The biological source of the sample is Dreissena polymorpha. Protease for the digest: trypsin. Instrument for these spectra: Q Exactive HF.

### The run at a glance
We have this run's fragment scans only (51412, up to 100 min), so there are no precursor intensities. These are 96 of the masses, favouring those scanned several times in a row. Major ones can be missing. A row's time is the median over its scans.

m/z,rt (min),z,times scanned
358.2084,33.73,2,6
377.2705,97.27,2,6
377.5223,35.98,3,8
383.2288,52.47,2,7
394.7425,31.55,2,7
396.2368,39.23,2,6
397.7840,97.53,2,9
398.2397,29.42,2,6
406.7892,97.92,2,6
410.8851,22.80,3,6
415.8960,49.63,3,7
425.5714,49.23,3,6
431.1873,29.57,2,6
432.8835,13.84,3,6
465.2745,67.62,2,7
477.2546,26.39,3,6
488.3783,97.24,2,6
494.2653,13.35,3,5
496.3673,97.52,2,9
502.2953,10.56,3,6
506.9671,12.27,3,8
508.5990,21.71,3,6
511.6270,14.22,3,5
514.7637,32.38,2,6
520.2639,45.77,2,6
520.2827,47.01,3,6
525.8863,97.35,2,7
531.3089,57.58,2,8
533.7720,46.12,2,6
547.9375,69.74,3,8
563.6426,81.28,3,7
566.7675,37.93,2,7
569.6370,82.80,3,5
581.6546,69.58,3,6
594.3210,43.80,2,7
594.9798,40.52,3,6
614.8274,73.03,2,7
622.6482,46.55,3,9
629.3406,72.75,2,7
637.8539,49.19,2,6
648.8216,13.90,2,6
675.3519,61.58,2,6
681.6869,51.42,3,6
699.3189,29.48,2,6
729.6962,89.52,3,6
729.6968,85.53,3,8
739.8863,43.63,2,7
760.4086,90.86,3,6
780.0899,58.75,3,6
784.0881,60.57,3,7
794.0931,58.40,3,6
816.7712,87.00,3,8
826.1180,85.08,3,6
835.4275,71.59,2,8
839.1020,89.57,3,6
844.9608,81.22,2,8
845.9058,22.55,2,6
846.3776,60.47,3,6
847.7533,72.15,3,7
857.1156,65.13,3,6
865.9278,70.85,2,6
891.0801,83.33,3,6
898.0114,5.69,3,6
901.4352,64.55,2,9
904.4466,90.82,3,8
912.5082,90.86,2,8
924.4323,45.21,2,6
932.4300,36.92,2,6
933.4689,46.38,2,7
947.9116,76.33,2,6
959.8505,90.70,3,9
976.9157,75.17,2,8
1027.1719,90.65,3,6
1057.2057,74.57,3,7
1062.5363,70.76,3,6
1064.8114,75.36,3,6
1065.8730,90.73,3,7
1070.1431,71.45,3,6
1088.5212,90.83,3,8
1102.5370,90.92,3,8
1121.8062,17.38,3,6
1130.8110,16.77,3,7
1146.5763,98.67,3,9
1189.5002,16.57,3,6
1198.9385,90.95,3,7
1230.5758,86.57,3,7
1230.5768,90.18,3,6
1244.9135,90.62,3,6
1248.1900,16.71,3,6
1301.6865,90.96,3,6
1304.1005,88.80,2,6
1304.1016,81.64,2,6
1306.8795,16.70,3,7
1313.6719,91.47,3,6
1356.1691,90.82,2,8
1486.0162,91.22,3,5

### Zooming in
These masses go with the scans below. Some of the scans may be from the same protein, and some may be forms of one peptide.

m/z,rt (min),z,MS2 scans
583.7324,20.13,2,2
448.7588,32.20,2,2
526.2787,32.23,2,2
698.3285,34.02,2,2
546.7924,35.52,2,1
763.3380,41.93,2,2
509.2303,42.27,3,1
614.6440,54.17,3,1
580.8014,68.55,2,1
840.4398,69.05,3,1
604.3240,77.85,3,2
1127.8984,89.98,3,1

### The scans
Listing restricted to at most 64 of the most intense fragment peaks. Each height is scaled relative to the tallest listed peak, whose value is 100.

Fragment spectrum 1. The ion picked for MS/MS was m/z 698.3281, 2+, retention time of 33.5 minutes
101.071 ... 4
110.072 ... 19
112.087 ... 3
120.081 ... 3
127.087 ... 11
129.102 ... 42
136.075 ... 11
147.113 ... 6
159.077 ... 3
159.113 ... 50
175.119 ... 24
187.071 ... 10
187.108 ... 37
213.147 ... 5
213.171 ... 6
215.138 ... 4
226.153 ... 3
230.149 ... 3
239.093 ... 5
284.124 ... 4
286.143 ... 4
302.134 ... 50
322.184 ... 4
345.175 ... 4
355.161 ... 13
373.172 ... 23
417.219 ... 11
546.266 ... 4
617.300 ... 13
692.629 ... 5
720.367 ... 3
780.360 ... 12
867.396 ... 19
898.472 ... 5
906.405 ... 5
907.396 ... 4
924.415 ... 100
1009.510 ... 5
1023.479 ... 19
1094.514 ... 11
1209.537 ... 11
Annotated peaks:
* 101.07 = imm. Q
* 112.09 = imm. R-NH3
* 136.08 = imm. Y
* 159.08 = int DA-CO
* 159.11 = a2
* 175.12 = y1
* 187.07 = int DA
* 187.11 = b2
* 284.12 = b3-H2O
* 302.13 = b3
* 345.18 = a4
* 355.16 = b4-H2O
* 373.17 = b4
* 417.22 = y3
* 546.27 = y4
* 617.30 = y5
* 780.36 = y6
* 867.40 = y7
* 906.41 = y8-H2O
* 907.40 = y8-NH3
* 924.42 = y8
* 1023.48 = y9
* 1094.51 = y10
* 1209.54 = y11
Sequence: SVDAVGSYAENQR
Chance of being right: 99%
Protein: Cleavage stimulation factor subunit 3 (DPMN_055586, A0A9D4HSQ7)

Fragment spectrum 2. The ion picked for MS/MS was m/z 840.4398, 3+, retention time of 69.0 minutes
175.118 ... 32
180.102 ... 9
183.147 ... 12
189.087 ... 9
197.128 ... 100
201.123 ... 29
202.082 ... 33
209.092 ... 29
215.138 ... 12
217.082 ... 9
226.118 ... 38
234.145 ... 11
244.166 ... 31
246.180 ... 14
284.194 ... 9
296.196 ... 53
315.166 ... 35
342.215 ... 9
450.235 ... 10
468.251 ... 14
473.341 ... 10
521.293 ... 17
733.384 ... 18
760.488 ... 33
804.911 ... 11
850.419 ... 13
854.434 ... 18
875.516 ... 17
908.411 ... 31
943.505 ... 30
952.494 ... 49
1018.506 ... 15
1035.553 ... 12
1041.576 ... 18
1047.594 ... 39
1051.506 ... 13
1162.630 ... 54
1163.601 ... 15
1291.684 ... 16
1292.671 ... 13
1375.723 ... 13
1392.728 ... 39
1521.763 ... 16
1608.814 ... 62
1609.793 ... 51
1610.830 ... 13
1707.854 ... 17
Annotated peaks:
* 246.18 = y2
* 284.19 = b3
* 296.20 = int PVV
* 315.17 = int LSN
* 468.25 = b5-NH3
* 473.34 = y4
* 760.49 = y7
* 804.91 = y15 2+
* 854.43 = y16 2+
* 875.52 = y8
* 943.51 = y18-H2O 2+
* 952.49 = y18 2+
* 1047.59 = y10
* 1162.63 = y11
* 1291.68 = y12
* 1392.73 = y13
* 1521.76 = y14
* 1608.81 = y15
* 1707.85 = y16
Sequence: VALSNMPVVSETEDTADSSLKVVK
Chance of being right: 90%
Protein: Aminopeptidase (DPMN_188354, A0A9D4DQQ9)

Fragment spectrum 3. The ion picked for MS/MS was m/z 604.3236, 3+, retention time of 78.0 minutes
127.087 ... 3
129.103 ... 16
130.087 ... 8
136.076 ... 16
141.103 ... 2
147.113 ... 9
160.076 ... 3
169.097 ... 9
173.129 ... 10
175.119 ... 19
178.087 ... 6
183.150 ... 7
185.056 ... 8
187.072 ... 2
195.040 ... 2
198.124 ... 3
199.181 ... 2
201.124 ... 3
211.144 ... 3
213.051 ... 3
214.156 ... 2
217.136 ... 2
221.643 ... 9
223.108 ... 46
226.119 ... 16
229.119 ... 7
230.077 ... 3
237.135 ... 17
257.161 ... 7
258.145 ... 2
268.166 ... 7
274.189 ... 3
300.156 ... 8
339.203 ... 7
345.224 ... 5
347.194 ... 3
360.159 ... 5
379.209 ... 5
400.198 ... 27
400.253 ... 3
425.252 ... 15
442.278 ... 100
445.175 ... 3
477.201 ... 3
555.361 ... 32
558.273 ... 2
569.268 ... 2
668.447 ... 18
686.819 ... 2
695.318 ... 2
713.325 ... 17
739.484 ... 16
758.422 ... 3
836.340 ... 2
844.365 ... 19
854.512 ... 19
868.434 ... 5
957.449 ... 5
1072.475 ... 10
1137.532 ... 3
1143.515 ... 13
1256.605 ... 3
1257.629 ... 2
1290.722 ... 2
Annotated peaks:
* 136.08 = imm. Y
* 141.10 = int PA-CO
* 169.10 = int PA
* 175.12 = y1
* 183.15 = int IP-CO
* 187.07 = int DA
* 201.12 = int LD-CO
* 211.14 = int IP
* 221.64 = y4 2+
* 229.12 = int LD
* 237.14 = b2
* 257.16 = y2-NH3
* 268.17 = int PAV
* 274.19 = y2
* 300.16 = int LDA
* 345.22 = y3
* 360.16 = int MLD
* 400.20 = b3
* 425.25 = y4-NH3
* 442.28 = y4
* 445.18 = int PSEM
* 477.20 = int YPSE
* 555.36 = y5
* 668.45 = y6
* 695.32 = b6-H2O
* 713.33 = b6
* 739.48 = y7
* 844.37 = b7
* 854.51 = y8
* 957.45 = b8
* 1072.48 = b9
* 1143.52 = b10
* 1256.61 = b11
Sequence: VHYPSEMLDALIPAVR
Chance of being right: 99%
Protein: Aminopeptidase (DPMN_188354, A0A9D4DQQ9)

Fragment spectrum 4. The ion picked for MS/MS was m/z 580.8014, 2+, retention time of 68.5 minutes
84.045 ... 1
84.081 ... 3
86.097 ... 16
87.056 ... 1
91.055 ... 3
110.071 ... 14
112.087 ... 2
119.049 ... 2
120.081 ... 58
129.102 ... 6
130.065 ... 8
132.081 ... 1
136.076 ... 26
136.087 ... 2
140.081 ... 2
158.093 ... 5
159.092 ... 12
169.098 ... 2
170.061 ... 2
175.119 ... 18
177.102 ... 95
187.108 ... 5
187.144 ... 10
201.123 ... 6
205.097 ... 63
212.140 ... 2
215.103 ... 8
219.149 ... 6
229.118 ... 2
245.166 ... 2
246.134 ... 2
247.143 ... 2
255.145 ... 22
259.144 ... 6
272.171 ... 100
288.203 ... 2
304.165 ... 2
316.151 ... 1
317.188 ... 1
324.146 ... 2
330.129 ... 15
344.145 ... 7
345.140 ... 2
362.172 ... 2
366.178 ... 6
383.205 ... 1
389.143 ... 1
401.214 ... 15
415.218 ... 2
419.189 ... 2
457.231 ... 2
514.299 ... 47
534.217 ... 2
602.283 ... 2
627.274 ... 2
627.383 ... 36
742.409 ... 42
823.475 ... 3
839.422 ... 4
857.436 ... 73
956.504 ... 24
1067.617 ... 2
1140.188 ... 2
Annotated peaks:
* 84.05 = imm. E-H2O
* 86.10 = imm. L/I
* 112.09 = imm. R-NH3
* 158.09 = y1-NH3
* 159.09 = imm. W
* 175.12 = y1
* 187.14 = a2
* 304.17 = y2
* 324.15 = y5 2+
* 344.15 = int DLD
* 383.21 = b3-H2O
* 401.21 = b3
* 419.19 = y3
* 514.30 = b4
* 742.41 = b6
* 839.42 = b7-H2O
* 857.44 = b7
Sequence: TLWLDLDER
Chance of being right: 75%
Protein: Uncharacterized protein (DPMN_082346, A0A9D3YAF7), if the peptide is right

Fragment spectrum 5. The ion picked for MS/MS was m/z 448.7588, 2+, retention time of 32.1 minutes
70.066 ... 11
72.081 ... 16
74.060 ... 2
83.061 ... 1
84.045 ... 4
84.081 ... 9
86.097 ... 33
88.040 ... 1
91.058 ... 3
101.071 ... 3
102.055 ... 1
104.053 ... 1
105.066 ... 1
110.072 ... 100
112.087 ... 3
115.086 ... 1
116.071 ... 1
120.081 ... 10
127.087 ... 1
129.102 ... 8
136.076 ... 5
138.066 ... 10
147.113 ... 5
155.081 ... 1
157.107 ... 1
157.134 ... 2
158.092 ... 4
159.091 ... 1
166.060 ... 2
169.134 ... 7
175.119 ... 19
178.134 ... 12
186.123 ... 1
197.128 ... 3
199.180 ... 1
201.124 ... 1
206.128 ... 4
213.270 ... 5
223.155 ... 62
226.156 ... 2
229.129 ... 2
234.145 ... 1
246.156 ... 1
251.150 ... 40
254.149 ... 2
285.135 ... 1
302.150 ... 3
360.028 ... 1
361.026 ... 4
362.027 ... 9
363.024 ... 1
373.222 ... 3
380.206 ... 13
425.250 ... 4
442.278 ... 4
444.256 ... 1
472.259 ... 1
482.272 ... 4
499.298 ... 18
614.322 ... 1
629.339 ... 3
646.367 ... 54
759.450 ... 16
Annotated peaks:
* 70.07 = imm. P
* 72.08 = imm. V
* 86.10 = imm. L/I
* 110.07 = imm. H
* 112.09 = imm. R-NH3
* 120.08 = imm. F
* 127.09 = int GP-CO
* 155.08 = int GP
* 157.11 = y1-H2O
* 158.09 = y1-NH3
* 169.13 = int PV-CO
* 175.12 = y1
* 197.13 = int PV
* 223.16 = a2
* 229.13 = y2-NH3
* 246.16 = y2
* 251.15 = b2
* 254.15 = int GPV
* 302.15 = int FGP
* 380.21 = b3-H2O
* 425.25 = y4-NH3
* 442.28 = y4
* 482.27 = y5-NH3
* 499.30 = y5
* 629.34 = y6-NH3
* 646.37 = y6
* 759.45 = y7
Sequence: HLFGPVAR
Chance of being right: 99%
Protein: Aminopeptidase (DPMN_188354, A0A9D4DQQ9)

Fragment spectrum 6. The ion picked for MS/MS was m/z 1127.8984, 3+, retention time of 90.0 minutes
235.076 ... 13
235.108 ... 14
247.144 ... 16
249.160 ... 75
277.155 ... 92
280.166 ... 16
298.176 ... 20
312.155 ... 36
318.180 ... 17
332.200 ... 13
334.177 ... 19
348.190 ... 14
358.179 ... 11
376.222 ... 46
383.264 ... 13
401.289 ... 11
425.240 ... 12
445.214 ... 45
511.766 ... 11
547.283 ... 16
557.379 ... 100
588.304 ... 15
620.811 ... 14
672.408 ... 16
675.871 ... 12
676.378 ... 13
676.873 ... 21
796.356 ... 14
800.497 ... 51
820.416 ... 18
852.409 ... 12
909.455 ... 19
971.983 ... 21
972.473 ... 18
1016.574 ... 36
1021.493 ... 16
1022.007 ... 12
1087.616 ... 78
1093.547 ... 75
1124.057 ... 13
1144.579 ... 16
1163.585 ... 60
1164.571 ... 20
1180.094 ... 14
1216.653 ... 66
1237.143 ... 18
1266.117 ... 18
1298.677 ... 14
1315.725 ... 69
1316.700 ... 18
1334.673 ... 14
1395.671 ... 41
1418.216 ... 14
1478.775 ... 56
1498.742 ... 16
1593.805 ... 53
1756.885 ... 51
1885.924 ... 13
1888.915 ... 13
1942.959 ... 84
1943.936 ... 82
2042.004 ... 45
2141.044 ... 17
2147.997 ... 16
Annotated peaks:
* 235.08 = int M(ox)S
* 247.14 = int FV
* 249.16 = int YL-CO
* 277.16 = int YL
* 280.17 = b3-H2O
* 298.18 = b3
* 318.18 = int AFV
* 332.20 = int LAF
* 358.18 = int PIM(ox)
* 383.26 = int GVLI
* 401.29 = y3
* 445.21 = b4
* 557.38 = y5
* 672.41 = y6
* 796.36 = b7
* 800.50 = y7
* 909.46 = b8
* 971.98 = y17 2+
* 1016.57 = y9
* 1021.49 = y18 2+
* 1087.62 = y10
* 1093.55 = b10
* 1144.58 = y20 2+
* 1180.09 = y21 2+
* 1216.65 = y11
* 1298.68 = y12-NH3
* 1315.73 = y12
* 1478.78 = y13
* 1593.81 = y14
* 1756.89 = y15
* 1885.92 = y16
* 1942.96 = y17
* 2042.00 = y18
* 2141.04 = y19
Sequence: SPIM(ox)STYLLAFVVGEYDYVEATDKDGVLIR isolated at M+1
Chance of being right: 90%
Protein: Aminopeptidase (DPMN_188354, A0A9D4DQQ9)

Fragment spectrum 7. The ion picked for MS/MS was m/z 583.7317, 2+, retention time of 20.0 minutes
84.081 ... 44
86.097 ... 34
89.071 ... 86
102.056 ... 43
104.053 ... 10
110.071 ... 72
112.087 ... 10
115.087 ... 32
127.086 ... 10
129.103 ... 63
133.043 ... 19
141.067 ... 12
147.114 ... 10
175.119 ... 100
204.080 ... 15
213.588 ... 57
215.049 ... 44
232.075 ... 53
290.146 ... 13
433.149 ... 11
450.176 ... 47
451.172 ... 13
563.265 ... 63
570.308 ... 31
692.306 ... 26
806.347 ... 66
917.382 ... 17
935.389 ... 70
Annotated peaks:
* 86.10 = imm. L/I
* 102.06 = imm. E
* 112.09 = imm. R-NH3
* 133.04 = imm. C(cam)
* 175.12 = y1
* 204.08 = a2
* 232.08 = b2
* 290.15 = y2
* 433.15 = y3-NH3
* 450.18 = y3
* 563.27 = y4
* 692.31 = y5
* 806.35 = y6
* 917.38 = y7-H2O
* 935.39 = y7
Sequence: AC(cam)ENEIC(cam)DR
Chance of being right: 99%
Protein: Uncharacterized protein (DPMN_088611, A0A9D4KWI6)

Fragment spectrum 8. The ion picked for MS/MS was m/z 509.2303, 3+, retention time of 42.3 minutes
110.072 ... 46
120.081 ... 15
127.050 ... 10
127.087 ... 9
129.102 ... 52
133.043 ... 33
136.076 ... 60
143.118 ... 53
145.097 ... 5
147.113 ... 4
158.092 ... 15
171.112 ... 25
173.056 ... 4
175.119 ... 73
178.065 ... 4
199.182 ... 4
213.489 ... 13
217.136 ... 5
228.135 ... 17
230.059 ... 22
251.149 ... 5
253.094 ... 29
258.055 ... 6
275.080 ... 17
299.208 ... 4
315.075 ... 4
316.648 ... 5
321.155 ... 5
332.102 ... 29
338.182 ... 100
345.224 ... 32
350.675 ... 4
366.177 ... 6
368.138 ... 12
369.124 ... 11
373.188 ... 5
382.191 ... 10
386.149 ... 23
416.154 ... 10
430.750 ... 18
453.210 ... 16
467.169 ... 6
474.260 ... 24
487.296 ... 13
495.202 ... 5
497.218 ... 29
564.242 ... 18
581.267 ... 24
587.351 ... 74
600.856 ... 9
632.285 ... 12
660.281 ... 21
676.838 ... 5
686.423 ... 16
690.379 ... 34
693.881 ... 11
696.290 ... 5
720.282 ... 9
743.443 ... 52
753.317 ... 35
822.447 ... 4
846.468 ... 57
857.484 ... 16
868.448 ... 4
Annotated peaks:
* 110.07 = imm. H
* 136.08 = imm. Y
* 158.09 = y1-NH3
* 175.12 = y1
* 217.14 = a2
* 321.16 = y2-NH3
* 338.18 = y2
* 366.18 = int LHD
* 382.19 = b3
* 416.15 = int HDY
* 453.21 = y3
* 497.22 = b4
* 564.24 = y4-NH3
* 581.27 = y4
* 632.29 = a5
* 660.28 = b5
* 696.29 = y5
* 753.32 = y6
Sequence: MLHDYIGDQDYR
Chance of being right: 99%
Protein: Aminopeptidase (DPMN_188354, A0A9D4DQQ9)
Probably co-isolated: C(cam)NGVLEGIR (2+), giving b2 275.08, b3 332.10, y3 345.22, y5 587.35, y6 686.42, y7 743.44, y8 857.48

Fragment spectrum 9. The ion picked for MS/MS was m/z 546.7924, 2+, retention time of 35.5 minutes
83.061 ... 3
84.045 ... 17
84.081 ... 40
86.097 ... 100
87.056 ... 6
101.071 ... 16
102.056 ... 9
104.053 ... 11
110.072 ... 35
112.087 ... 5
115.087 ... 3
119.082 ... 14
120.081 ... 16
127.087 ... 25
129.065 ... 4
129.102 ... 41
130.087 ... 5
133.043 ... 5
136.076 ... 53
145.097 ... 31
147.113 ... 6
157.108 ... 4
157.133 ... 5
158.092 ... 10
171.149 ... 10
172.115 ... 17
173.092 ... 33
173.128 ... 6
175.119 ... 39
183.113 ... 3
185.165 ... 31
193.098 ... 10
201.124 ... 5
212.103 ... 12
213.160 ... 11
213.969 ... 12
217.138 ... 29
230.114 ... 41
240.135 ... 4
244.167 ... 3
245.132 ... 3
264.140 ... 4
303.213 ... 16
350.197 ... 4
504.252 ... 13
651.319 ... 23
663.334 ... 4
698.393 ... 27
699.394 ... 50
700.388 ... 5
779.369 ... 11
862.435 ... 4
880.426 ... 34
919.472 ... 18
Annotated peaks:
* 84.05 = imm. Q-NH3
* 86.10 = imm. L/I
* 87.06 = imm. N
* 101.07 = imm. Q
* 112.09 = imm. R-NH3
* 120.08 = imm. F
* 157.11 = y1-H2O
* 158.09 = y1-NH3
* 175.12 = y1
* 185.17 = a2
* 213.16 = b2
* 504.25 = y5
* 651.32 = y6
* 779.37 = y7
* 880.43 = y8
Sequence: LVTQFSNAGR
Chance of being right: 60%
Protein: Cleavage stimulation factor subunit 3 (DPMN_055586, A0A9D4HSQ7), if the peptide is right

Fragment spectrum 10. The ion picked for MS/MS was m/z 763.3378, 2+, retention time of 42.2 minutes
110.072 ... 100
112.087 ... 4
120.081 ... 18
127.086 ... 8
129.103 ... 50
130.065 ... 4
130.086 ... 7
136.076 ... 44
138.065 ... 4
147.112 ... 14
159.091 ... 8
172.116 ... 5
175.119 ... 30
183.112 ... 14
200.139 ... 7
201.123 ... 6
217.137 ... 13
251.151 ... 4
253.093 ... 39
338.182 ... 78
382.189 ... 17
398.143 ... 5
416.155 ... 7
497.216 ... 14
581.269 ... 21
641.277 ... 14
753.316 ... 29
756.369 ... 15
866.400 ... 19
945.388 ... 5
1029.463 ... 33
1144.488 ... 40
Same neutral mass as scan 8, in a different charge state and at about the same time. The peaks in common include that scan's b3, b4, y1, y2, y4 and y6.
Annotated peaks:
* 110.07 = imm. H
* 112.09 = imm. R-NH3
* 136.08 = imm. Y
* 175.12 = y1
* 217.14 = a2
* 251.15 = int LH
* 253.09 = int HD
* 338.18 = y2
* 382.19 = b3
* 416.16 = int HDY
* 497.22 = b4
* 581.27 = y4
* 641.28 = y10 2+
* 753.32 = y6
* 866.40 = y7
* 1029.46 = y8
* 1144.49 = y9
Sequence: MLHDYIGDQDYR
Chance of being right: 99%
Protein: Aminopeptidase (DPMN_188354, A0A9D4DQQ9)

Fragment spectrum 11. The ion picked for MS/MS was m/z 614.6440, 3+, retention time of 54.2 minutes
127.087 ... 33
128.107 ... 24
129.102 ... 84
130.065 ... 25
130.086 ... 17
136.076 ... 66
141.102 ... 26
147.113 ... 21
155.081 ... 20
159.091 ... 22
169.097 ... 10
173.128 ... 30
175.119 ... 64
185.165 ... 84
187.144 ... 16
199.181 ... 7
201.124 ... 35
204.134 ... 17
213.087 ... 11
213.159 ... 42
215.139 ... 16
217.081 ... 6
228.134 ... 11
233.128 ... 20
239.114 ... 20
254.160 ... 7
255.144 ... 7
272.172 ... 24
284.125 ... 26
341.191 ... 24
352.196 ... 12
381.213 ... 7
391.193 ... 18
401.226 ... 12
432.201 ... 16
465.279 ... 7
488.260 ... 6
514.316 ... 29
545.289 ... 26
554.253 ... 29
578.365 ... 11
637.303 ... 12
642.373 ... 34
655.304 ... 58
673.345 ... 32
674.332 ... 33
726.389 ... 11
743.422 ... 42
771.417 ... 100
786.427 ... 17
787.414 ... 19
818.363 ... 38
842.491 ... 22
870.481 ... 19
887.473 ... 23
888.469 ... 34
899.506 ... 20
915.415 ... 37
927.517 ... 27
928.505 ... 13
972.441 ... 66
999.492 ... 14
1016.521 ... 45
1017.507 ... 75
Annotated peaks:
* 136.08 = imm. Y
* 175.12 = y1
* 254.16 = b2
* 391.19 = y3
* 401.23 = b3
* 514.32 = b4
* 554.25 = y4
* 637.30 = y5-H2O
* 642.37 = b5
* 655.30 = y5
* 743.42 = a6
* 771.42 = b6
* 818.36 = y6
* 842.49 = a7
* 870.48 = b7
* 899.51 = a8
* 915.42 = y7
* 927.52 = b8
* 972.44 = y8
Sequence: RPFLQEVGPYTYSER
Chance of being right: 99%
Protein: Scavenger receptor class B member 1 (DPMN_097738, A0A9D4LDU4)

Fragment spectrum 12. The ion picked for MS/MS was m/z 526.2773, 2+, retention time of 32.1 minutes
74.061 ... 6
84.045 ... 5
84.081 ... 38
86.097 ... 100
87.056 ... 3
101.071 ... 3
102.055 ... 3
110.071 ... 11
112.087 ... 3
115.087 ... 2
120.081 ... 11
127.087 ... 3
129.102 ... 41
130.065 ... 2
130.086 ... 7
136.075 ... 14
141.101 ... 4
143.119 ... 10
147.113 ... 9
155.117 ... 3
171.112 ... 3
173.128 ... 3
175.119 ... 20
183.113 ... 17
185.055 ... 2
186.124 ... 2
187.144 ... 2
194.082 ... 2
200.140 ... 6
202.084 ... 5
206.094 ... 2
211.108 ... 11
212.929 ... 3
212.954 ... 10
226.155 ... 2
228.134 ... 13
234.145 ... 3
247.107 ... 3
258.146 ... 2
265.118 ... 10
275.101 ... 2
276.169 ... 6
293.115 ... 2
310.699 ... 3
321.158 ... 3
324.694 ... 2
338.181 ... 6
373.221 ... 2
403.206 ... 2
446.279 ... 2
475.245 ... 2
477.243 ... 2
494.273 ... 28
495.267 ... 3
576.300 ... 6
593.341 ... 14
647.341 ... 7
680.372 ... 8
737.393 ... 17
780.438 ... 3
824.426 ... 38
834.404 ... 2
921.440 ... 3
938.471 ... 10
Annotated peaks:
* 86.10 = imm. L/I
* 87.06 = imm. N
* 112.09 = imm. R-NH3
* 136.08 = imm. Y
* 175.12 = y1
* 200.14 = a2
* 202.08 = int NS
* 211.11 = b2-NH3
* 228.13 = b2
* 321.16 = y2-NH3
* 338.18 = y2
* 477.24 = y4-NH3
* 494.27 = y4
* 593.34 = y5
* 680.37 = y6
* 737.39 = y7
* 824.43 = y8
* 921.44 = y9-NH3
* 938.47 = y9
Sequence: LNSGSVGVYR
Chance of being right: 90%
Protein: Aminopeptidase (DPMN_188354, A0A9D4DQQ9)

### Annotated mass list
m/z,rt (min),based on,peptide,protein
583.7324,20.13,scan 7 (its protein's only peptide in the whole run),AC(cam)ENEIC(cam)DR,Uncharacterized protein (A0A9D4KWI6) (rests on one peptide)
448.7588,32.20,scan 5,HLFGPVAR,Aminopeptidase (A0A9D4DQQ9)
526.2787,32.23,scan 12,LNSGSVGVYR,Aminopeptidase (A0A9D4DQQ9)
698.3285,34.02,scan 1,SVDAVGSYAENQR,Cleavage stimulation factor subunit 3 (A0A9D4HSQ7)
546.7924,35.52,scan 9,LVTQFSNAGR (uncertain),"Cleavage stimulation factor subunit 3 (A0A9D4HSQ7), if the peptide is right"
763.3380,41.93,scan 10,MLHDYIGDQDYR,Aminopeptidase (A0A9D4DQQ9)
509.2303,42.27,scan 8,MLHDYIGDQDYR,Aminopeptidase (A0A9D4DQQ9)
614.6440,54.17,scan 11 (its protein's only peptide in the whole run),RPFLQEVGPYTYSER,Scavenger receptor class B member 1 (A0A9D4LDU4) (rests on one peptide)
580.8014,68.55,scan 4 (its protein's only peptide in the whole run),TLWLDLDER (uncertain),"Uncharacterized protein (A0A9D3YAF7), if the peptide is right (rests on one peptide)"
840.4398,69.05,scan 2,VALSNMPVVSETEDTADSSLKVVK,Aminopeptidase (A0A9D4DQQ9)
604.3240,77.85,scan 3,VHYPSEMLDALIPAVR,Aminopeptidase (A0A9D4DQQ9)
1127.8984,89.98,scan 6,SPIM(ox)STYLLAFVVGEYDYVEATDKDGVLIR isolated at M+1,Aminopeptidase (A0A9D4DQQ9)

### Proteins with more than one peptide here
- Scans 2, 3, 5, 6, 8, 10 and 12: 6 peptides of Aminopeptidase (DPMN_188354, A0A9D4DQQ9). These scans cover residues 250-273, 277-306, 486-497, 620-645 and 720-727 of its 757 residues.